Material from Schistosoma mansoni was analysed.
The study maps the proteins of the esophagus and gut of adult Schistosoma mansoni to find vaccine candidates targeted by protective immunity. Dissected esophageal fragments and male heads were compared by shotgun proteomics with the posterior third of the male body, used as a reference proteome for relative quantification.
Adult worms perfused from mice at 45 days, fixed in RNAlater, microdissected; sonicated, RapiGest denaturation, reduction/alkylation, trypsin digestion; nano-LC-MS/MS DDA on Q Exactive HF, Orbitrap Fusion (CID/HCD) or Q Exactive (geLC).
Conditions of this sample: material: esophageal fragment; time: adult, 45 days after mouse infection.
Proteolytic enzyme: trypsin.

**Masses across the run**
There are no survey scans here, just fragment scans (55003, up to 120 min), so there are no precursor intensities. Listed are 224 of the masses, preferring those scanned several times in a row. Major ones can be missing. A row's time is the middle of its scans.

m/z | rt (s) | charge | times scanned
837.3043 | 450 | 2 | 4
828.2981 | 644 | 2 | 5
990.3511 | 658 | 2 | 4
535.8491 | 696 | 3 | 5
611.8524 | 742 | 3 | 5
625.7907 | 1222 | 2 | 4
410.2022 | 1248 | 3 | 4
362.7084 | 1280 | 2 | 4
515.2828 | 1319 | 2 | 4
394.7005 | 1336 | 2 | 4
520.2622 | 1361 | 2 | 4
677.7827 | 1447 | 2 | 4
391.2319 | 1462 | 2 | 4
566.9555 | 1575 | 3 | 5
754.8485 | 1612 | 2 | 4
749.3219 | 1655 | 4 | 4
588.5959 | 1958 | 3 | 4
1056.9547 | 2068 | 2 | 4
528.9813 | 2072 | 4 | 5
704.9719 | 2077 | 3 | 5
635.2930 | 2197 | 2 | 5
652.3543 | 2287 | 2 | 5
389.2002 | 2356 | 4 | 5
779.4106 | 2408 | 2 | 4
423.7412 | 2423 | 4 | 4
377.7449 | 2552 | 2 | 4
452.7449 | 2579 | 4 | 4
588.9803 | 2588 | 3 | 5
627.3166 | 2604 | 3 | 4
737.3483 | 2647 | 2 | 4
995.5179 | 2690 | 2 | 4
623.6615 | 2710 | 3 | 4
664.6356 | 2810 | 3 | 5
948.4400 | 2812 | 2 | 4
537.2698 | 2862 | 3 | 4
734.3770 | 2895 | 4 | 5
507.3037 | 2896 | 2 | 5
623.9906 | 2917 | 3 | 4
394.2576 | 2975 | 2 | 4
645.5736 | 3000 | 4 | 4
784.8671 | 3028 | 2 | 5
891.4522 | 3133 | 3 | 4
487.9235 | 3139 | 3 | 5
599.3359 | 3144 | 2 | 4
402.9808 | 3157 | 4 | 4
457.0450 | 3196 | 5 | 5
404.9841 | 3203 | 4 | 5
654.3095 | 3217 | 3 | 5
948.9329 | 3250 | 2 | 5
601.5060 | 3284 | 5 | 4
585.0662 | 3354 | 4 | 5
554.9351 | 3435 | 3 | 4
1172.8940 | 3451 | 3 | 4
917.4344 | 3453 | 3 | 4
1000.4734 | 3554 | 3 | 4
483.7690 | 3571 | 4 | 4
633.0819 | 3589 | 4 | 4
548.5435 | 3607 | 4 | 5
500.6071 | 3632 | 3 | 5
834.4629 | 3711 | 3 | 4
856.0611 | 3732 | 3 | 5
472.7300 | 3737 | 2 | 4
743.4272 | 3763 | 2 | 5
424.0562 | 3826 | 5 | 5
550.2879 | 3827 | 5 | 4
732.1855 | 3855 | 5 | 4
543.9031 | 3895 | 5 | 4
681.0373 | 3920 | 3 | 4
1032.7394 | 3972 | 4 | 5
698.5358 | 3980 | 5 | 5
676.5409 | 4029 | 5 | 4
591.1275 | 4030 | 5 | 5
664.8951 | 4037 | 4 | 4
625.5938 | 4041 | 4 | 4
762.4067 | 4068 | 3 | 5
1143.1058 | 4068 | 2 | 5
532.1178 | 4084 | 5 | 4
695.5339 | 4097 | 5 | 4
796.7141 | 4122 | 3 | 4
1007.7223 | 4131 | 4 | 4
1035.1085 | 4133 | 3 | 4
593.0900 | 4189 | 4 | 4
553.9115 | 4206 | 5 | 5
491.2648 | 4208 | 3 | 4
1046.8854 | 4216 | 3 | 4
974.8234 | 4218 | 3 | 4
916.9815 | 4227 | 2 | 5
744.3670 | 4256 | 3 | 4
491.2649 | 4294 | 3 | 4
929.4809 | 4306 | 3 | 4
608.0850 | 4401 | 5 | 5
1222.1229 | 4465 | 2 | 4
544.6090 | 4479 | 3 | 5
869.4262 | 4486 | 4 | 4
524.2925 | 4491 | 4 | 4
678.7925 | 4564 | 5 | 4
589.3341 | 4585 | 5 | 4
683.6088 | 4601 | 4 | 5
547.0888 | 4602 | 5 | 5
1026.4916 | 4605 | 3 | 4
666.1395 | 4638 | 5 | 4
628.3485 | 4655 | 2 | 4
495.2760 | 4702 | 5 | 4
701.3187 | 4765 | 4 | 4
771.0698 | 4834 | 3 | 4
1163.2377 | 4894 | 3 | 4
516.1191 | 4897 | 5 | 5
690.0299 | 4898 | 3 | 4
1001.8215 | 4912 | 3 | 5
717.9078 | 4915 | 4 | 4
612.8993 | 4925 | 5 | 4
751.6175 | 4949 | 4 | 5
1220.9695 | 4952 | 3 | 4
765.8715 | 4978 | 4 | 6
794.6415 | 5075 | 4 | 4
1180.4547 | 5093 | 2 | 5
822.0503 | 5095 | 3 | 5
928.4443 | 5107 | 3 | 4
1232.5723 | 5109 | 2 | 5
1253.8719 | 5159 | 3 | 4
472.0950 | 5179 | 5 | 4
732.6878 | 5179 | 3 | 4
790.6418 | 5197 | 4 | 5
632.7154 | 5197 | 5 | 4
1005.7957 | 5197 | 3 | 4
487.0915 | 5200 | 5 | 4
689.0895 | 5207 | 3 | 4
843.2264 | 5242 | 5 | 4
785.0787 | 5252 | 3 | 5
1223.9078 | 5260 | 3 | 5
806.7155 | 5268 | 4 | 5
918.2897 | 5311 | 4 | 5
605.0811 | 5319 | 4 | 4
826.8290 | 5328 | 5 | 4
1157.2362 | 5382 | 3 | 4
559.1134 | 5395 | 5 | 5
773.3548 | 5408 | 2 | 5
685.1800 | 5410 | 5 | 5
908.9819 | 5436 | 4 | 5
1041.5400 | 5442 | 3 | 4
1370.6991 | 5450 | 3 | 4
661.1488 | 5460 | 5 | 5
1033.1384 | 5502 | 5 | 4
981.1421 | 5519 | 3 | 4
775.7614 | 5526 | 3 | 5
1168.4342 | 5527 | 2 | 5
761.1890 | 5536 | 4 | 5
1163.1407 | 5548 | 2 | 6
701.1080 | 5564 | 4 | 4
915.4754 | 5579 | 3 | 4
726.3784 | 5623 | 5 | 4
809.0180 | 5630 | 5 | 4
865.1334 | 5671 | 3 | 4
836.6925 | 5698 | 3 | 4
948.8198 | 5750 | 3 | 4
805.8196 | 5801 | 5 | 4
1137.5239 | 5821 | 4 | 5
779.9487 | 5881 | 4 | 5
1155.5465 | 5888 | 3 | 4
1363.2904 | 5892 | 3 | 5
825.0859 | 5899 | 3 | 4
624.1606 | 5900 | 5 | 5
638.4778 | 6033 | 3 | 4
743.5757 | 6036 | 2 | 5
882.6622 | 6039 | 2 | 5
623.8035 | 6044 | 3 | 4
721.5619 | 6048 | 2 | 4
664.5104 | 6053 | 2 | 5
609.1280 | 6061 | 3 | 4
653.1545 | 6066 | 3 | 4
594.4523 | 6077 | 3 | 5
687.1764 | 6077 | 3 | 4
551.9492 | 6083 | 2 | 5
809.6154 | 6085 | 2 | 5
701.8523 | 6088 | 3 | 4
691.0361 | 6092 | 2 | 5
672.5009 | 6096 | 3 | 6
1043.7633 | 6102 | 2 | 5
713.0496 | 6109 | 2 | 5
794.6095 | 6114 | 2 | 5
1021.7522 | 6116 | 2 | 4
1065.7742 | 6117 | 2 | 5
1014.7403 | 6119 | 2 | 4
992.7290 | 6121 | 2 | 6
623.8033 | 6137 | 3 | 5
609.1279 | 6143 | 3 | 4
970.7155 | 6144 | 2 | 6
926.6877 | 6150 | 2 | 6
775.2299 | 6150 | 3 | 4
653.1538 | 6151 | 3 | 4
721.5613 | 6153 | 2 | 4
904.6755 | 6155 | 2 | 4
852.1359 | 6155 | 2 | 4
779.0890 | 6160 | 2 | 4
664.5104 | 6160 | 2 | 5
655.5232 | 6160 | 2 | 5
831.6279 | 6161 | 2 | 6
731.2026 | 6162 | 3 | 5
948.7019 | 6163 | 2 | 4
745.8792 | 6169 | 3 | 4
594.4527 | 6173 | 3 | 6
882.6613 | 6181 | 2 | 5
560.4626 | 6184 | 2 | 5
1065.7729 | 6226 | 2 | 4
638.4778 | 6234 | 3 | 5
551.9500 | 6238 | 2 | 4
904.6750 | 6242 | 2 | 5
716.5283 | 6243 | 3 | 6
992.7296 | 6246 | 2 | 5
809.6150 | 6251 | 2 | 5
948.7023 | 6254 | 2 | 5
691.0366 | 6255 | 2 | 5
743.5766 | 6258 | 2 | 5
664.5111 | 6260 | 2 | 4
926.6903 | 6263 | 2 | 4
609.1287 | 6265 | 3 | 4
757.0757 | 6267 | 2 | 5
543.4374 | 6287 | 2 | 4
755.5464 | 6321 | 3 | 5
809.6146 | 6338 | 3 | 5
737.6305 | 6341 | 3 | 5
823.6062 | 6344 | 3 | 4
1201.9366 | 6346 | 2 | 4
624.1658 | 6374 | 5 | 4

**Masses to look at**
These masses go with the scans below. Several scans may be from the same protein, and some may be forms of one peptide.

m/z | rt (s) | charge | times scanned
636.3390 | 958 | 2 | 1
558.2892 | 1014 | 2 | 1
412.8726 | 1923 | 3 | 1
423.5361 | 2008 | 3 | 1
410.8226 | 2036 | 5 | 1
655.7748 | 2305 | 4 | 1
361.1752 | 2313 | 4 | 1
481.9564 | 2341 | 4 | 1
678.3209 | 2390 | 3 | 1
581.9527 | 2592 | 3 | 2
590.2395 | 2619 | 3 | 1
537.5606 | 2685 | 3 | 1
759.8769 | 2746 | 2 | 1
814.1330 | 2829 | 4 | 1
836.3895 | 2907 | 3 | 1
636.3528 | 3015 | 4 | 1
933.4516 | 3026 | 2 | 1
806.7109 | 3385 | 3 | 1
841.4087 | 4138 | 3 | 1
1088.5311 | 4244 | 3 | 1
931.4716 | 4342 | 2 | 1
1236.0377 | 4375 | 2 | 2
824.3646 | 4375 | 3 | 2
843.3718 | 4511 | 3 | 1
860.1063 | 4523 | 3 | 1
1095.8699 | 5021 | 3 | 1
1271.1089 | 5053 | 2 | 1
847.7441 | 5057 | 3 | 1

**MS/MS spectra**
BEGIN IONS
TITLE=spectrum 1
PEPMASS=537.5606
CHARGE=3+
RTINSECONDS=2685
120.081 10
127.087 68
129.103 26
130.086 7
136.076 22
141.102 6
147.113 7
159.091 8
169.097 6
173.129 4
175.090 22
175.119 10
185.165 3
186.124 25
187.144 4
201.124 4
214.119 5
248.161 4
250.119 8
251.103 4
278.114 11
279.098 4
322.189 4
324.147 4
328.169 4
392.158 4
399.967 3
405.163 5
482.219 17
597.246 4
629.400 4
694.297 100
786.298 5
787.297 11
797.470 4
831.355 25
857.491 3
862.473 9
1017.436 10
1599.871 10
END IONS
Identified fragments: 175.119 is y1 +R; 322.189 is y2 +F; 482.219 is y3 +C[Carbamidomethyl]; 597.246 is y4 +D; 694.297 is y5 +P; 831.355 is y6 +H; 1017.436 is y7 +W; 175.090 is a2; 250.119 is int(NY-28); 278.114 is int(NY); 324.147 is int(WH); 392.158 is int(NYN); 120.081 is immonium F; 136.076 is immonium Y; 159.091 is immonium W
Candidate sequences:
- AMNYNWHPDC[Carbamidomethyl]FR (99%)

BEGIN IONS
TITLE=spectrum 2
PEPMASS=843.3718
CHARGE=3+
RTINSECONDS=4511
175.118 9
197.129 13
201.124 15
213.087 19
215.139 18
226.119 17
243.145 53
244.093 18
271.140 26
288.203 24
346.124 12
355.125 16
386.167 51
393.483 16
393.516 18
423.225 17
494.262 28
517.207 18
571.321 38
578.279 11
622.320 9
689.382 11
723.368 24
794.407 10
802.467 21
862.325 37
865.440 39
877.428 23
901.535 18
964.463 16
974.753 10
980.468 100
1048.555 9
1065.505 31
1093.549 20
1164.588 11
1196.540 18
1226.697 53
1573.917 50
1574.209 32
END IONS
Identified fragments: 423.225 is y3 +FEK; 494.262 is y4 +A; 622.320 is y5 +Q; 723.368 is y6 +T; 794.407 is y7 +A; 865.440 is y8 +A; 980.468 is y9 +D; 1093.549 is y10 +I; 1164.588 is y11 +A; 271.140 is b2 +[Carbamidomethyl]-NV; 386.167 is b3 +D; 517.207 is b4 +M; 862.325 is b7 +SEE; 243.145 is a2; 244.093 is int(QD); 346.124 is int(SEE)
Candidate sequences:
- [Carbamidomethyl]-NVDMSEEMQQDAIDAATQAFEK (75%)

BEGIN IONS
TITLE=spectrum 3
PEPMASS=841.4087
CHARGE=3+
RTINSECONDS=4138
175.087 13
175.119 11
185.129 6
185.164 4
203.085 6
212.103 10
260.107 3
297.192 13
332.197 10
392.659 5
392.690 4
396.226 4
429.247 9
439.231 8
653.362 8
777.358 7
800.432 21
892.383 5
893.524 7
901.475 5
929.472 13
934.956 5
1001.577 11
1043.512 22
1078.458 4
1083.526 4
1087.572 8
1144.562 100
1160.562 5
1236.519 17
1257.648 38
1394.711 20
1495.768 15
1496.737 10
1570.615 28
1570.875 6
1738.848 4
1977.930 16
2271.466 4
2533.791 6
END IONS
Identified fragments: 175.119 is y1 +R; 439.231 is y3 +YT; 653.362 is y5 +TI; 800.432 is y6 +F; 929.472 is y7 +E; 1043.512 is y8 +N; 1144.562 is y9 +T; 1257.648 is y10 +I; 1394.711 is y11 +H; 1495.768 is y12 +T; 1738.848 is y14 +GW; 1083.526 is y18^2; 1160.562 is y20^2 +GP; 203.085 is b2 +AM; 260.107 is b3 +G; 1977.930 is y16-18; 175.087 is a2; 212.103 is int(GPG); 396.226 is int(PGLQ)
Candidate sequences:
- AMGPGLQEGWTHITNEFTIYTR (99%)

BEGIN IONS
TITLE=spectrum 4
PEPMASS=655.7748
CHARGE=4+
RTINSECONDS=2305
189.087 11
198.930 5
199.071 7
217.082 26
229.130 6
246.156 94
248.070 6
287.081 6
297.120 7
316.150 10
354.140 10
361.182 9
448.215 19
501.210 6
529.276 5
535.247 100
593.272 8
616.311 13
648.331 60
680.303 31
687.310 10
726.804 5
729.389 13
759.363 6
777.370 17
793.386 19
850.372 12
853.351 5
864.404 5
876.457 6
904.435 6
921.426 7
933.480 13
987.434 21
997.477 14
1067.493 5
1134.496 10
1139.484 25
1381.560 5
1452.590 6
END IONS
Identified fragments: 246.156 is y2 +AR; 361.182 is y3 +D; 448.215 is y4 +S; 535.247 is y5 +S; 648.331 is y6 +L; 777.370 is y7 +E; 864.404 is y8 +S; 921.426 is y9 +G; 217.082 is b2 +SE; 316.150 is b3 +V; 687.310 is b6 +YHA; 850.372 is b7 +Y; 987.434 is b8 +H; 1134.496 is b9 +F; 1381.560 is b11 +SC[Carbamidomethyl]; 1452.590 is b12 +A; 726.804 is b12^2; 229.130 is y2-17; 759.363 is y7-18; 199.071 is b2-18; 189.087 is a2; 248.070 is int(SC[Carbamidomethyl])
Candidate sequences:
- SEVYHAYHFSC[Carbamidomethyl]ASC[Carbamidomethyl]GSELSSDAR (99%)
Probably mixed in: EGQGFISAAEM[Oxidation]R [z=2] - 593.272 is y5; 680.303 is y6; 793.386 is y7; 997.477 is y9

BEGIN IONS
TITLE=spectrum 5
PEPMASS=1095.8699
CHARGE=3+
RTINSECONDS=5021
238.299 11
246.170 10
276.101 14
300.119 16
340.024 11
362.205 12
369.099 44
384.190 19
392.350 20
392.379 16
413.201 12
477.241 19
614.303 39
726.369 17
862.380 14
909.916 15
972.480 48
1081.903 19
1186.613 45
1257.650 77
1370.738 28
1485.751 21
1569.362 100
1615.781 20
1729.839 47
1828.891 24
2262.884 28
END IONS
Identified fragments: 477.241 is y5; 614.303 is y6 +H; 972.480 is y10; 1186.613 is y12 +TL; 1257.650 is y13 +A; 1370.738 is y14 +I; 1485.751 is y15 +D; 1729.839 is y17 +DE; 1828.891 is y18 +V; 384.190 is b4-18; 276.101 is int(SMG); 300.119 is int(PSD); 413.201 is int(PSDI)
Candidate sequences:
- SQVSMGAPSDIALEAVDEDIATLTASVHSASGR (90%)

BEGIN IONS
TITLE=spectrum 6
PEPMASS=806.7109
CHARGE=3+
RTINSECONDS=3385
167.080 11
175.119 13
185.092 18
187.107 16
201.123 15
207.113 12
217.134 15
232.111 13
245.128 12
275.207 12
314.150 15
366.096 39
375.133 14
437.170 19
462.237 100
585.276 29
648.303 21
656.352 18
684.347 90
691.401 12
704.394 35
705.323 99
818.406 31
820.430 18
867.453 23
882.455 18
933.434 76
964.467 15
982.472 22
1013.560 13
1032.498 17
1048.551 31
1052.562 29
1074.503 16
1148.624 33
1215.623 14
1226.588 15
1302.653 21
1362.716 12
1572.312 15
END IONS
Identified fragments: 462.237 is y4; 648.303 is y6 +GE; 705.323 is y7 +G; 818.406 is y8 +I; 933.434 is y9 +D; 1032.498 is y10 +V; 585.276 is b5; 684.347 is b6 +V; 982.472 is b9 +PNS; 1226.588 is b11 +PF; 964.467 is b9-18; 207.113 is a2; 656.352 is a6; 167.080 is int(SP-18); 185.092 is int(SP); 217.134 is int(PF-28); 245.128 is int(PF); 375.133 is int(C[Carbamidomethyl]VD)
Candidate sequences:
- YANVHVPNSPFC[Carbamidomethyl]VDIGGEPSMK (90%)

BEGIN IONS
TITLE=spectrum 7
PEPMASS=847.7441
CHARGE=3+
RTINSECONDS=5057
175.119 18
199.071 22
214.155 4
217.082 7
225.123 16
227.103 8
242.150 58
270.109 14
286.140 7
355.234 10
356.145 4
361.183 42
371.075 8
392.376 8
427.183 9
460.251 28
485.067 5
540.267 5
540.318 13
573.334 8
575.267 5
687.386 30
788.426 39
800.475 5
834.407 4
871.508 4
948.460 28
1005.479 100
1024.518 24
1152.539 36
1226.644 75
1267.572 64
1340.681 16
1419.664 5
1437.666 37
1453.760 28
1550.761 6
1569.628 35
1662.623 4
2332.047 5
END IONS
Identified fragments: 175.119 is y1 +R; 361.183 is y3 +GE; 460.251 is y4 +V; 573.334 is y5 +L; 788.426 is y7 +TN; 948.460 is y8 +C[Carbamidomethyl]; 1005.479 is y9 +G; 1152.539 is y10 +F; 1267.572 is y11 +D; 1437.666 is y13 +GL; 1550.761 is y14 +L; 217.082 is b2 +DT; 575.267 is b6; 1419.664 is y13-18; 199.071 is b2-18; 270.109 is b3-18; 286.140 is int(GLD)
Candidate sequences:
- DTASSLTSDLLGLDFGC[Carbamidomethyl]TNLVGER (99%)
Probably mixed in: IQLNPEEALFFFVK [z=2] - 242.150 is b2; 355.234 is b3; 540.318 is y4; 687.386 is y5; 800.475 is y6; 871.508 is y7; 1226.644 is y10; 1340.681 is y11

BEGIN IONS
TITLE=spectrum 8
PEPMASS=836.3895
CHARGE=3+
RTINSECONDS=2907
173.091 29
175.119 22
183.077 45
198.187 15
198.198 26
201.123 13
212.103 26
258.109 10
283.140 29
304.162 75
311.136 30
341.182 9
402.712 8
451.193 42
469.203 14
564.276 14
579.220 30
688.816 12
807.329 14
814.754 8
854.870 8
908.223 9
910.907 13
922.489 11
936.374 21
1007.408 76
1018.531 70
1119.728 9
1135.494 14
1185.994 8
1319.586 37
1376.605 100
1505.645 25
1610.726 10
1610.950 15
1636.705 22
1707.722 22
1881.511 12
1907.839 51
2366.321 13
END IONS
Identified fragments: 175.119 is y1 +R; 304.162 is y2 +E; 579.220 is y4 +C[Carbamidomethyl]D; 807.329 is y6 +ID; 936.374 is y7 +E; 1007.408 is y8 +A; 1135.494 is y9 +K; 1319.586 is y11 +PS; 1376.605 is y12 +G; 688.816 is y12^2; 1505.645 is y13 +E; 1636.705 is y14 +M; 1707.722 is y15 +A; 910.907 is y16^2 +I; 1907.839 is y17 +S; 258.109 is b3 +EAG; 183.077 is b2-18; 311.136 is b4-18; 469.203 is b6-18; 173.091 is a2; 201.123 is int(LS)
Candidate sequences:
- EAGAGTLSIAMEGPSKAEIDC[Carbamidomethyl]DER (90%)

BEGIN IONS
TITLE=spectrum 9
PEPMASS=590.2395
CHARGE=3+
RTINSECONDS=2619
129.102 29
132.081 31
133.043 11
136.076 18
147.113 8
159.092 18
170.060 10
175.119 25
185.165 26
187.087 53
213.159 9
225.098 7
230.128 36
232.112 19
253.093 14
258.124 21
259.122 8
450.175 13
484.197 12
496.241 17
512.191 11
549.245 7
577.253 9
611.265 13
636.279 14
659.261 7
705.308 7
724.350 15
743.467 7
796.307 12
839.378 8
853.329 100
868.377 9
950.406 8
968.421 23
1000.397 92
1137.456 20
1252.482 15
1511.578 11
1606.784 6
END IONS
Identified fragments: 175.119 is y1 +R; 450.175 is y3 +C[Carbamidomethyl]D; 549.245 is y4 +V; 636.279 is y5 +S; 796.307 is y6 +C[Carbamidomethyl]; 853.329 is y7 +G; 1000.397 is y8 +F; 1137.456 is y9 +H; 1252.482 is y10 +D; 1511.578 is y12 +C[Carbamidomethyl]V; 258.124 is b2 +AW; 230.128 is a2; 225.098 is int(DH-28); 253.093 is int(DH); 512.191 is int(C[Carbamidomethyl]VDH); 133.043 is immonium C(cam); 159.092 is immonium W
Candidate sequences:
- AWC[Carbamidomethyl]VDHFGC[Carbamidomethyl]SVC[Carbamidomethyl]DR (98%)

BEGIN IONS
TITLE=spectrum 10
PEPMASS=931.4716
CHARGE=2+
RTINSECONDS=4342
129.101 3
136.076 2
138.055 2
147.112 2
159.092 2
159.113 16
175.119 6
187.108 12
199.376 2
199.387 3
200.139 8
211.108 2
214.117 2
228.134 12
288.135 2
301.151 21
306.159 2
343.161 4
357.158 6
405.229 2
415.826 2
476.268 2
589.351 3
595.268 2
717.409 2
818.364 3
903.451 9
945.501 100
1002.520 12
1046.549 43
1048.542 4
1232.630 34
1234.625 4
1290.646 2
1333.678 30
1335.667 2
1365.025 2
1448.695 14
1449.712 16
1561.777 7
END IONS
Identified fragments: 175.119 is y1 +R; 306.159 is y2 +M; 405.229 is y3 +V; 476.268 is y4 +A; 589.351 is y5 +L; 717.409 is y6 +Q; 945.501 is y8 +PM; 1046.549 is y9 +T; 1232.630 is y10 +W; 1333.678 is y11 +T; 1448.695 is y12 +D; 1561.777 is y13 +L; 187.108 is b2 +SV; 301.151 is b3 +N; 159.113 is a2; 200.139 is int(NL-28); 214.117 is int(VN); 228.134 is int(NL); 288.135 is int(TW); 343.161 is int(NLD); 357.158 is int(PMQ); 159.092 is immonium W
Candidate sequences:
- SVNLDTWTPMQLAVMR (99%)

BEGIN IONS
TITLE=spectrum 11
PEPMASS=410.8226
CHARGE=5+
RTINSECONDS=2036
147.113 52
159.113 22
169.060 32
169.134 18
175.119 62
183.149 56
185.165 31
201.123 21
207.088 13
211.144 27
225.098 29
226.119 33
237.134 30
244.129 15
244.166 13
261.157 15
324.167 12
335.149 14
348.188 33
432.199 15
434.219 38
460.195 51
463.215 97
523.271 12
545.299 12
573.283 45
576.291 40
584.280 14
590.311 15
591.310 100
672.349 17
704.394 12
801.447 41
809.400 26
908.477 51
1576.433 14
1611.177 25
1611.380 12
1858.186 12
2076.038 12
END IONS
Identified fragments: 147.113 is y1 +K; 261.157 is y2 +N; 348.188 is y3 +S; 463.215 is y4 +D; 591.310 is y5 +K; 704.394 is y6 +I; 801.447 is y7 +P; 244.129 is y2-17; 169.060 is b2-18; 460.195 is b5-18; 573.283 is b6-18; 672.349 is b7-18; 809.400 is b8-18; 908.477 is b9-18; 523.271 is b10-18^2; 183.149 is int(PI-28); 207.088 is int(HS-18); 211.144 is int(PI); 225.098 is int(HS); 237.134 is int(VH); 324.167 is int(VHS)
Candidate sequences:
- EGGPHLVHVHSVPIKDSNK (90%)

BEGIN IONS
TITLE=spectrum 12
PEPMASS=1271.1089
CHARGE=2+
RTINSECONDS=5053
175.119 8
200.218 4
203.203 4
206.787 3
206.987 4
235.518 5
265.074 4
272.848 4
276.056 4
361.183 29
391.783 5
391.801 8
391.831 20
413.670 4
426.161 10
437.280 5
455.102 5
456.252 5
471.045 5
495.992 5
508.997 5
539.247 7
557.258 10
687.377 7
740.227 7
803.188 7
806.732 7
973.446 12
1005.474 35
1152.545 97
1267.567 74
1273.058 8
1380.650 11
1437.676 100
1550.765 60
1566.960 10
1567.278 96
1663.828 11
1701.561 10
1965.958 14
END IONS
The same neutral mass as scan 7, in a different charge state and at about the same time. Shared peaks include scan 7's y1, y3, y9, y10, y11, y13 and y14.
Identified fragments: 175.119 is y1 +R; 361.183 is y3 +GE; 687.377 is y6 +NLV; 1005.474 is y9 +GC[Carbamidomethyl]T; 1152.545 is y10 +F; 1267.567 is y11 +D; 1380.650 is y12 +L; 1437.676 is y13 +G; 1550.765 is y14 +L; 1663.828 is y15 +L; 557.258 is b6-18; 973.446 is b10-18
Candidate sequences:
- DTASSLTSDLLGLDFGC[Carbamidomethyl]TNLVGER (90%)

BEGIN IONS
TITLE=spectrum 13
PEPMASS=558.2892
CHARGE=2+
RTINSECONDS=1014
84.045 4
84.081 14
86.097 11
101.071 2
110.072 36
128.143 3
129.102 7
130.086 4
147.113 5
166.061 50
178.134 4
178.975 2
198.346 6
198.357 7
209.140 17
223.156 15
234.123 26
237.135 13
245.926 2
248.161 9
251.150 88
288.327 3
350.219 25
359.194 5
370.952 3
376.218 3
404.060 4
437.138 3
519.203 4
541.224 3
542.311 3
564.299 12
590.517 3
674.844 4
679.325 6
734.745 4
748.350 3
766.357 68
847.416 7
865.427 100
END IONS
Identified fragments: 147.113 is y1 +K; 248.161 is y2 +T; 376.218 is y3 +Q; 564.299 is y5 +ST; 679.325 is y6 +D; 766.357 is y7 +S; 865.427 is y8 +V; 251.150 is b2 +IH; 350.219 is b3 +V; 129.102 is y1-18; 130.086 is y1-17; 359.194 is y3-17; 748.350 is y7-18; 847.416 is y8-18; 223.156 is a2; 209.140 is int(HV-28); 237.135 is int(HV); 84.045 is immonium Q-17; 84.081 is immonium K-17; 86.097 is immonium L/I; 101.071 is immonium Q; 110.072 is immonium H
Candidate sequences:
- IHVSDSTQTK (99%)

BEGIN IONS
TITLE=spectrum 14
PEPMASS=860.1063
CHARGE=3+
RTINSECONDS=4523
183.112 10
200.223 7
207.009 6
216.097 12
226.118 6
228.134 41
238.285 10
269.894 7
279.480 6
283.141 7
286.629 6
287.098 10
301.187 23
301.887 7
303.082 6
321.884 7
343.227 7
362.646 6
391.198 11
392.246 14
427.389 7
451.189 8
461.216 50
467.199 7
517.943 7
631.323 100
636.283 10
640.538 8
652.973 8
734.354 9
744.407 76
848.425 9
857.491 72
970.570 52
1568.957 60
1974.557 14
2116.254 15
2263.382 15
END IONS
Identified fragments: 301.187 is y3 +GPK; 461.216 is y4 +C[Carbamidomethyl]; 631.323 is y6 +GI; 744.407 is y7 +I; 857.491 is y8 +L; 970.570 is y9 +L; 228.134 is b2 +LN; 391.198 is b3 +Y; 734.354 is b6-17; 216.097 is int(SQ); 287.098 is int(GND)
Candidate sequences:
- LNYFNVDASQAGNDVLLIGIC[Carbamidomethyl]GPK (90%)

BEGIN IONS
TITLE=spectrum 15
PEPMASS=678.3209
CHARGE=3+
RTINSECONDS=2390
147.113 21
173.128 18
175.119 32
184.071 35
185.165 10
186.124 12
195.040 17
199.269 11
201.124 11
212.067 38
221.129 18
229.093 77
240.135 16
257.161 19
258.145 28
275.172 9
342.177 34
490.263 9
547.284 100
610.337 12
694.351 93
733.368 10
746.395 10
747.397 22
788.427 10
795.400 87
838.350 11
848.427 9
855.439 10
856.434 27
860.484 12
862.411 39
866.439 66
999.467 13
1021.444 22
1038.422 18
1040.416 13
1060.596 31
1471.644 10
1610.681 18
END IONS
Identified fragments: 147.113 is y1 +K; 275.172 is y2 +Q; 490.263 is y4 +SQ; 547.284 is y5 +G; 694.351 is y6 +F; 795.400 is y7 +T; 866.439 is y8 +A; 229.093 is b2 +NN; 342.177 is b3 +L; 257.161 is y2-18; 258.145 is y2-17; 848.427 is y8-18; 212.067 is b2-17; 838.350 is b8-17; 1021.444 is b10-18
Candidate sequences:
- NNLFDHGGPSQATFGSQQK (99%)

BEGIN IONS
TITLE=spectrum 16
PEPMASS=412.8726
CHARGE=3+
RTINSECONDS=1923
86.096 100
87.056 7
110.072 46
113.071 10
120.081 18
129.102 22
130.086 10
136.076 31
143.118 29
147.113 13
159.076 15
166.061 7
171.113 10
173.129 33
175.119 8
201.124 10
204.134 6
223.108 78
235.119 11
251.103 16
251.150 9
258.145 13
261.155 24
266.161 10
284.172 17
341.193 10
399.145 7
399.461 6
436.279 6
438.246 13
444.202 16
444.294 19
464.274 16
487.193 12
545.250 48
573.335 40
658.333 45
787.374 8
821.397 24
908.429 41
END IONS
Identified fragments: 147.113 is y1 +K; 284.172 is y2 +H; 444.202 is y3 +C[Carbamidomethyl]; 545.250 is y4 +T; 658.333 is y5 +I; 821.397 is y6 +Y; 908.429 is y7 +S; 159.076 is b2 +AS; 129.102 is y1-18; 130.086 is y1-17; 266.161 is y2-18; 143.118 is int(GL-28); 171.113 is int(GL); 173.129 is int(LS-28); 201.124 is int(LS); 223.108 is int(SY-28); 251.103 is int(SY); 258.145 is int(SGL); 399.145 is int(TC[Carbamidomethyl]H); 86.096 is immonium L/I; 110.072 is immonium H; 136.076 is immonium Y
Candidate sequences:
- ASGLSYITC[Carbamidomethyl]HK (99%)

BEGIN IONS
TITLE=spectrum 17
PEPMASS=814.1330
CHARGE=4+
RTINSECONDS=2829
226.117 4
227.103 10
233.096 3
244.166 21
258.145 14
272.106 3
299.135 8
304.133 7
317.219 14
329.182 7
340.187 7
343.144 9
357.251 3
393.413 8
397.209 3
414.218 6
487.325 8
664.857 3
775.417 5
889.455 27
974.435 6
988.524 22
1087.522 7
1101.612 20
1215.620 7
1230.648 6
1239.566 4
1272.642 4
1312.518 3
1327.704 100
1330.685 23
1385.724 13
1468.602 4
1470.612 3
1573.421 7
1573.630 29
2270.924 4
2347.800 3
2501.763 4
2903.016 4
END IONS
Identified fragments: 317.219 is y3 +GLK; 487.325 is y5 +GL; 244.166 is y5^2; 775.417 is y7 +C[Carbamidomethyl]Q; 889.455 is y8 +N; 988.524 is y9 +V; 1101.612 is y10 +L; 1230.648 is y11 +E; 1327.704 is y12 +P; 304.133 is b3 +AMT; 343.144 is b4-18; 227.103 is int(PE); 233.096 is int(MT); 258.145 is int(TGV); 340.187 is int(PEL)
Candidate sequences:
- AMTGVSASAELENHC[Carbamidomethyl]SGSHPELVNC[Carbamidomethyl]QGLGLK (90%)

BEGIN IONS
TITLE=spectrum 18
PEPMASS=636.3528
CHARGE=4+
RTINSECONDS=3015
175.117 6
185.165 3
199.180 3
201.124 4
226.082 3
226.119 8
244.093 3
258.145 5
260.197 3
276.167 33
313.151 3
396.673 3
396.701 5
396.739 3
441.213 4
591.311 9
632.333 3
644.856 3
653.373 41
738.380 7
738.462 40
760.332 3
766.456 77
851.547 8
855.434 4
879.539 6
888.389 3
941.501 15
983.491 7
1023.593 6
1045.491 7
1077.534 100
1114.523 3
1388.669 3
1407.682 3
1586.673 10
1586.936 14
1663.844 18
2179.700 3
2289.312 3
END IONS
Identified fragments: 175.117 is y1 +R; 276.167 is y2 +T; 591.311 is y5 +TVD; 738.380 is y6 +F; 1077.534 is y9 +PNQ; 1663.844 is y15; 653.373 is b7; 766.456 is b8 +L; 879.539 is b9 +I; 1023.593 is b11 +SG; 738.462 is a8; 851.547 is a9; 201.124 is int(IS); 258.145 is int(ISG)
Candidate sequences:
- VRVSGPGLISGLSNKPNQFTVDTR (90%)

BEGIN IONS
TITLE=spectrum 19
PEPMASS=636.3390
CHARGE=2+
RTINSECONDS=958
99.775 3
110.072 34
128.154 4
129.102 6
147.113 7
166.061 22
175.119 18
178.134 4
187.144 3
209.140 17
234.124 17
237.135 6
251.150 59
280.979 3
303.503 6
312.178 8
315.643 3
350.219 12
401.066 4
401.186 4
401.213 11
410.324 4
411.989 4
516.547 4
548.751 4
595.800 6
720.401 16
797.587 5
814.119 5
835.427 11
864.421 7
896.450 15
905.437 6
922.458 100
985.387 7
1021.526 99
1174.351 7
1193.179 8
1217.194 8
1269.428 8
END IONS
Compared with scan 13, the neutral mass is about 156.10 Da heavier. The peaks in common include scan 13's b2 and b3. Shifted by that mass: that scan's y5 to 720.401 (y6 here), y6 to 835.427 (y7 here), y7 to 922.458 (y8 here), y8 to 1021.526 (y9 here).
Identified fragments: 175.119 is y1 +R; 720.401 is y6; 835.427 is y7 +D; 922.458 is y8 +S; 1021.526 is y9 +V; 251.150 is b2 +IH; 350.219 is b3 +V; 905.437 is y8-17; 209.140 is int(HV-28); 237.135 is int(HV); 110.072 is immonium H
Candidate sequences:
- IHVSDSTQTKR (99%)

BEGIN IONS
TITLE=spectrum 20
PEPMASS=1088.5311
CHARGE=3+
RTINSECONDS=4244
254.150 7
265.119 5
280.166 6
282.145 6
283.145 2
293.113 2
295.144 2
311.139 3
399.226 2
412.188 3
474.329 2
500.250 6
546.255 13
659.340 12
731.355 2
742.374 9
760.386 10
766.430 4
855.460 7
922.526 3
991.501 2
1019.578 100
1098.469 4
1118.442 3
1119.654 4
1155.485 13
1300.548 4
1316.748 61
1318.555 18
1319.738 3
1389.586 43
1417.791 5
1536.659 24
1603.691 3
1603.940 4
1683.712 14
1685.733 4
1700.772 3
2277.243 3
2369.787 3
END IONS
Identified fragments: 474.329 is y4; 766.430 is y6 +YE; 922.526 is y8 +GV; 1019.578 is y9 +P; 1316.748 is y12 +PTV; 1417.791 is y13 +T; 1098.469 is b10; 1155.485 is b11 +G; 1318.555 is b12 +Y; 1389.586 is b13 +A; 1536.659 is b14 +F; 1683.712 is b15 +F; 855.460 is y15-18^2; 254.150 is b3-18; 1300.548 is b12-18; 265.119 is int(YT); 283.145 is int(FY-28); 293.113 is int(YE); 295.144 is int(FF); 311.139 is int(FY); 399.226 is int(TPTV); 412.188 is int(FYT); 546.255 is int(PGVYE); 659.340 is int(PGVYEI)
Candidate sequences:
- ATVTSQEHDEGYAFFYTPTVPGVYEITIK (90%)

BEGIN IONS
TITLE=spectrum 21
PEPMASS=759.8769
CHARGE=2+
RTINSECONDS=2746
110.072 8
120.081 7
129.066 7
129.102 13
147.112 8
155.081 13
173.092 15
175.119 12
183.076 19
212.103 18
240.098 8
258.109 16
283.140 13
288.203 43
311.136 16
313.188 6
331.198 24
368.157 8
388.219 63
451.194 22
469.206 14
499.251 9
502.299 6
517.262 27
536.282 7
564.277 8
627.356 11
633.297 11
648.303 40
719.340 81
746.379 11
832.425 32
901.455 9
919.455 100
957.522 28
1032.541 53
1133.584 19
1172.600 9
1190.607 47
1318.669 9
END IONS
Identified fragments: 147.112 is y1 +K; 331.198 is y3 +PS; 388.219 is y4 +G; 517.262 is y5 +E; 648.303 is y6 +M; 719.340 is y7 +A; 832.425 is y8 +I; 919.455 is y9 +S; 1032.541 is y10 +L; 1133.584 is y11 +T; 1190.607 is y12 +G; 1318.669 is y14 +GA; 258.109 is b3 +EAG; 129.102 is y1-18; 313.188 is y3-18; 499.251 is y5-18; 1172.600 is y12-18; 183.076 is b2-18; 240.098 is b3-18; 311.136 is b4-18; 368.157 is b5-18; 469.206 is b6-18; 173.092 is a2; 129.066 is int(AG); 155.081 is int(GP)
Candidate sequences:
- EAGAGTLSIAMEGPSK (99%)

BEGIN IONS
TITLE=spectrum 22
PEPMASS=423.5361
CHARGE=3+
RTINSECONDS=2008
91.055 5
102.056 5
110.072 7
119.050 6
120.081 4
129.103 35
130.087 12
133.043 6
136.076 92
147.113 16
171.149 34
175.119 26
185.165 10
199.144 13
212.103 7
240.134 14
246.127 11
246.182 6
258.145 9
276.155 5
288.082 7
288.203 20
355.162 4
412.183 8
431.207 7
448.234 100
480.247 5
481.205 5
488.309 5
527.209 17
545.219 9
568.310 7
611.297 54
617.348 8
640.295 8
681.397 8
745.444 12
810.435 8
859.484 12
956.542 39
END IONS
Identified fragments: 175.119 is y1 +R; 288.203 is y2 +L; 448.234 is y3 +C[Carbamidomethyl]; 611.297 is y4 +Y; 258.145 is b2 +EK; 545.219 is b5 +DGD; 431.207 is y3-17; 240.134 is b2-18; 355.162 is b3-18; 412.183 is b4-18; 527.209 is b5-18; 640.295 is b6-18; 102.056 is a1; 288.082 is int(DGD); 133.043 is immonium C(cam); 136.076 is immonium Y
Candidate sequences:
- EKDGDLYC[Carbamidomethyl]LR (99%)
Probably mixed in: VVLPNKEVIEK [z=3] - 147.113 is y1; 199.144 is b2; 276.155 is y2; 488.309 is y4; 617.348 is y5; 745.444 is y6; 859.484 is y7; 956.542 is y8

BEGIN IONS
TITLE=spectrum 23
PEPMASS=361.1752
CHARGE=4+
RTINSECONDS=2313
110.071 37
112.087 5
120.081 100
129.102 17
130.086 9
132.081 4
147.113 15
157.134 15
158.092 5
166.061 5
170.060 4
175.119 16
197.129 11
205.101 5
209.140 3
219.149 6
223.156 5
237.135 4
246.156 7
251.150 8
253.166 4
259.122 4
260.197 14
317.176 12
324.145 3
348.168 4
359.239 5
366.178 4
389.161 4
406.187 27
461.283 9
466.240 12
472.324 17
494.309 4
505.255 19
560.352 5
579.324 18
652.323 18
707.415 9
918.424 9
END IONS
Identified fragments: 175.119 is y1 +R; 246.156 is y2 +A; 406.187 is y3 +C[Carbamidomethyl]; 505.255 is y4 +V; 652.323 is y5 +F; 918.424 is y7 +EH; 158.092 is y1-17; 389.161 is y3-17; 209.140 is int(HV-28); 237.135 is int(HV); 324.145 is int(WH); 348.168 is int(HVE-18); 366.178 is int(HVE); 110.071 is immonium H; 112.087 is immonium R-17; 120.081 is immonium F
Candidate sequences:
- TWHVEHFVC[Carbamidomethyl]AR (99%)

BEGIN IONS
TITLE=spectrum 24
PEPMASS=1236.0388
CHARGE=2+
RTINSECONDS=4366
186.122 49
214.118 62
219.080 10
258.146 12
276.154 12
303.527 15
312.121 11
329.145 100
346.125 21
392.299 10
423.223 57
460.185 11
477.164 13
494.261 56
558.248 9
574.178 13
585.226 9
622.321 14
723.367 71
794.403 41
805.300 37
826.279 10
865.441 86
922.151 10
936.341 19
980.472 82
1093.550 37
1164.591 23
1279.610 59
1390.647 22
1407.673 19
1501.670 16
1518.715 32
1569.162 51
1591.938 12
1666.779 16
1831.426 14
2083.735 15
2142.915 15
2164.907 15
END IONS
Identified fragments: 276.154 is y2 +EK; 423.223 is y3 +F; 494.261 is y4 +A; 622.321 is y5 +Q; 723.367 is y6 +T; 794.403 is y7 +A; 865.441 is y8 +A; 980.472 is y9 +D; 1093.550 is y10 +I; 1164.591 is y11 +A; 1279.610 is y12 +D; 1407.673 is y13 +Q; 1666.779 is y15 +MQ; 2142.915 is y19; 214.118 is b2 +NV; 329.145 is b3 +D; 460.185 is b4 +M; 805.300 is b7 +SEE; 936.341 is b8 +M; 258.146 is y2-18; 1390.647 is y13-17; 1518.715 is y14-17; 312.121 is b3-17; 186.122 is a2; 219.080 is int(MS); 346.125 is int(SEE); 477.164 is int(MSEE)
Candidate sequences:
- NVDMSEEMQQDAIDAATQAFEK (99%)

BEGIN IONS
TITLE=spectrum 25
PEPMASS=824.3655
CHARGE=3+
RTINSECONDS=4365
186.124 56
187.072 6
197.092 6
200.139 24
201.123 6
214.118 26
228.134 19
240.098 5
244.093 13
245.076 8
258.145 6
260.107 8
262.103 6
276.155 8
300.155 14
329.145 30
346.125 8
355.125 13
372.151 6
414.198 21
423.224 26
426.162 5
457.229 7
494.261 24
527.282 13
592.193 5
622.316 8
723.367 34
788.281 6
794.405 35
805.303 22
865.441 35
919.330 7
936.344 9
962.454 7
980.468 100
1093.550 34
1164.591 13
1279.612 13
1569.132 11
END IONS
The same neutral mass as scan 24, at another charge and at about the same time. Recurring here: that scan's y5, y6, y7, y8, y9, y10, y11 and y12.
Identified fragments: 276.155 is y2 +EK; 423.224 is y3 +F; 494.261 is y4 +A; 622.316 is y5 +Q; 723.367 is y6 +T; 794.405 is y7 +A; 865.441 is y8 +A; 980.468 is y9 +D; 1093.550 is y10 +I; 1164.591 is y11 +A; 1279.612 is y12 +D; 214.118 is b2 +NV; 329.145 is b3 +D; 805.303 is b7; 936.344 is b8 +M; 258.145 is y2-18; 962.454 is y9-18; 197.092 is b2-17; 788.281 is b7-17; 186.124 is a2; 187.072 is int(DA); 244.093 is int(QD); 260.107 is int(MQ); 300.155 is int(DAI); 346.125 is int(SEE); 372.151 is int(QQD)
Candidate sequences:
- NVDMSEEMQQDAIDAATQAFEK (99%)

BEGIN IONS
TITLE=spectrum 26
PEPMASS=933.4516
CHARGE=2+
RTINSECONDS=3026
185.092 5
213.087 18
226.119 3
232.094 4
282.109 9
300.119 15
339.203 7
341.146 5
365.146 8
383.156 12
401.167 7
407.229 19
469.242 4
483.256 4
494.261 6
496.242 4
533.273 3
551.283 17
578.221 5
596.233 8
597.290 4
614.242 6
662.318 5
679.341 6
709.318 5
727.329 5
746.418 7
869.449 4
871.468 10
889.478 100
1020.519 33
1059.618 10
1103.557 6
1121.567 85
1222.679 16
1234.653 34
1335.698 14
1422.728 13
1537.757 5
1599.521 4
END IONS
Identified fragments: 407.229 is y3 +PYK; 494.261 is y4 +S; 551.283 is y5 +G; 679.341 is y6 +Q; 889.478 is y8 +PL; 1020.519 is y9 +M; 1121.567 is y10 +T; 1234.653 is y11 +I; 1335.698 is y12 +T; 1422.728 is y13 +S; 1537.757 is y14 +D; 232.094 is b3 +SGS; 533.273 is y5-18; 662.318 is y6-17; 871.468 is y8-18; 1103.557 is y10-18; 614.242 is b7-18; 727.329 is b8-18; 185.092 is int(SP); 213.087 is int(PD); 282.109 is int(SPD-18); 300.119 is int(SPD); 339.203 is int(PLQ); 401.167 is int(PDST); 483.256 is int(PLQGS)
Candidate sequences:
- SGSPDSTITMPLQGSPYK (99%)

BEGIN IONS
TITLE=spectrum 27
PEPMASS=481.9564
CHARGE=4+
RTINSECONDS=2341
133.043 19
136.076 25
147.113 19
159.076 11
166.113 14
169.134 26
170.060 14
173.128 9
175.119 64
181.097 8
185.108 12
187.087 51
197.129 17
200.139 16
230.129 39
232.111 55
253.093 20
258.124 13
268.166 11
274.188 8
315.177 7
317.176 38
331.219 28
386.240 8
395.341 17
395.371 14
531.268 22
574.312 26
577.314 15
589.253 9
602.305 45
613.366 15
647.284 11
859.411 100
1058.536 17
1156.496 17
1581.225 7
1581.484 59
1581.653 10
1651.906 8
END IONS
Against scan 9, the neutral mass is about 156.10 Da heavier. The peaks in common include scan 9's b2 and y1. Shifted by that mass: that scan's y8 to 1156.496 (y9 here).
Identified fragments: 175.119 is y1 +R; 331.219 is y2 +R; 166.113 is y2^2; 1156.496 is y9; 647.284 is y10^2 +H; 258.124 is b2 +AW; 589.253 is y4-17; 230.129 is a2; 133.043 is immonium C(cam)
Candidate sequences:
- AWC[Carbamidomethyl]VDHFGC[Carbamidomethyl]SVC[Carbamidomethyl]DRR (90%)

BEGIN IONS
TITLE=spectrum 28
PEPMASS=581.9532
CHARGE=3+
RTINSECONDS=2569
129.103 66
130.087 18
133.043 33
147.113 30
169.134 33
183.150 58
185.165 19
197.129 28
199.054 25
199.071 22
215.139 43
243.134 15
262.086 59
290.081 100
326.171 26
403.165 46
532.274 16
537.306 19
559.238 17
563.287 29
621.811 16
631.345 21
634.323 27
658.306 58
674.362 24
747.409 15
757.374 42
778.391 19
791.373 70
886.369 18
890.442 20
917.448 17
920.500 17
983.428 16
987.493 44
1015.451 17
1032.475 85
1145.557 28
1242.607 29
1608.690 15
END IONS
Identified fragments: 147.113 is y1 +K; 537.306 is y4 +YNI; 674.362 is y5 +H; 917.448 is y7 +NE; 1032.475 is y8 +D; 1145.557 is y9 +I; 1242.607 is y10 +P; 621.811 is y10^2; 290.081 is b2 +C[Carbamidomethyl]E; 403.165 is b3 +I; 129.103 is y1-18; 130.087 is y1-17; 1015.451 is y8-17; 133.043 is a1; 262.086 is a2; 169.134 is int(VP-28); 197.129 is int(VP); 215.139 is int(EI-28); 243.134 is int(EI); 326.171 is int(PID)
Candidate sequences:
- C[Carbamidomethyl]EIVPIDNEHYNIK (99%)

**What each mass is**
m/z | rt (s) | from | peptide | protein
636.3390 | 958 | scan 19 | IHVSDSTQTKR | Filamin-related (A0A5K4F659)
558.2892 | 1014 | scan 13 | IHVSDSTQTK | Filamin-related (A0A5K4F659)
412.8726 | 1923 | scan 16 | ASGLSYITC[Carbamidomethyl]HK | LIM domain-containing protein (A0A3Q0KRT5)
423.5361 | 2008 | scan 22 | EKDGDLYC[Carbamidomethyl]LR | LIM domain-containing protein (A0A3Q0KRT5)
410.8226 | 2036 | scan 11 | EGGPHLVHVHSVPIKDSNK | Filamin-related (A0A5K4F659)
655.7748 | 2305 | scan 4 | SEVYHAYHFSC[Carbamidomethyl]ASC[Carbamidomethyl]GSELSSDAR | LIM domain-containing protein (A0A3Q0KRT5)
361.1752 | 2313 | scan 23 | TWHVEHFVC[Carbamidomethyl]AR | LIM domain-containing protein (A0A3Q0KRT5)
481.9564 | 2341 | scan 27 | AWC[Carbamidomethyl]VDHFGC[Carbamidomethyl]SVC[Carbamidomethyl]DRR | LIM domain-containing protein (A0A3Q0KRT5)
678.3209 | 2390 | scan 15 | NNLFDHGGPSQATFGSQQK | Putative smap1 (A0A3Q0KNL1)
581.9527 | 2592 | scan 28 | C[Carbamidomethyl]EIVPIDNEHYNIK | Filamin-related (A0A5K4F659)
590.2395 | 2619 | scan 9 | AWC[Carbamidomethyl]VDHFGC[Carbamidomethyl]SVC[Carbamidomethyl]DR | LIM domain-containing protein (A0A3Q0KRT5)
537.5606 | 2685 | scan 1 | AMNYNWHPDC[Carbamidomethyl]FR | LIM domain-containing protein (A0A3Q0KRT5)
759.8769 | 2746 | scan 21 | EAGAGTLSIAMEGPSK | Filamin-related (A0A5K4F659)
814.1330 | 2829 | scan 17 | AMTGVSASAELENHC[Carbamidomethyl]SGSHPELVNC[Carbamidomethyl]QGLGLK | Filamin-related (A0A5K4F659)
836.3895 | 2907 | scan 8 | EAGAGTLSIAMEGPSKAEIDC[Carbamidomethyl]DER | Filamin-related (A0A5K4F659)
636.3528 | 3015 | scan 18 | VRVSGPGLISGLSNKPNQFTVDTR | Filamin-related (A0A5K4F659)
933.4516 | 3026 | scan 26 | SGSPDSTITMPLQGSPYK | Filamin-related (A0A5K4F659)
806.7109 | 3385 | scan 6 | YANVHVPNSPFC[Carbamidomethyl]VDIGGEPSMK | Filamin-related (A0A5K4F659)
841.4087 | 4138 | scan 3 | AMGPGLQEGWTHITNEFTIYTR | Filamin-related (A0A5K4F659)
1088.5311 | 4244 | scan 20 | ATVTSQEHDEGYAFFYTPTVPGVYEITIK | Filamin-related (A0A5K4F659)
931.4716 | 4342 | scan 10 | SVNLDTWTPMQLAVMR | Putative smap1 (A0A3Q0KNL1)
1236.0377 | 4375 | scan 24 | NVDMSEEMQQDAIDAATQAFEK | Dynein light chain (A0A5K4F7F9)
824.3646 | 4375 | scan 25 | NVDMSEEMQQDAIDAATQAFEK | Dynein light chain (A0A5K4F7F9)
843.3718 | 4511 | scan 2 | [Carbamidomethyl]-NVDMSEEMQQDAIDAATQAFEK (uncertain) | Dynein light chain (A0A5K4F7F9), if the peptide is right
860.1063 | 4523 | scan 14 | LNYFNVDASQAGNDVLLIGIC[Carbamidomethyl]GPK | Filamin-related (A0A5K4F659)
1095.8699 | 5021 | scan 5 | SQVSMGAPSDIALEAVDEDIATLTASVHSASGR | Filamin-related (A0A5K4F659)
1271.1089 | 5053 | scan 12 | DTASSLTSDLLGLDFGC[Carbamidomethyl]TNLVGER | Putative smap1 (A0A3Q0KNL1)
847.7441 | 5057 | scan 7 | DTASSLTSDLLGLDFGC[Carbamidomethyl]TNLVGER | Putative smap1 (A0A3Q0KNL1)

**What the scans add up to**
- Scans 1, 4, 9, 16, 22, 23 and 27: 7 peptides of LIM domain-containing protein (A0A3Q0KRT5). These scans cover residues 115-126, 157-167, 182-214, 242-252 and 301-315 of its 354 residues.
- Scans 3, 5, 6, 8, 11, 13, 14, 17, 18, 19, 20, 21, 26 and 28: 14 peptides of Filamin-related (A0A5K4F659). These scans cover residues 1879-1896, 1999-2031, 2088-2111, 2158-2179, 2228-2241, 2283-2328, 2363-2373, 2451-2469, 2542-2570, 2614-2644 and 2651-2674 of its 2723 residues.
- Scans 7, 10, 12 and 15: 3 peptides of Putative smap1 (A0A3Q0KNL1). These scans cover residues 73-88, 214-232 and 256-279 of its 503 residues.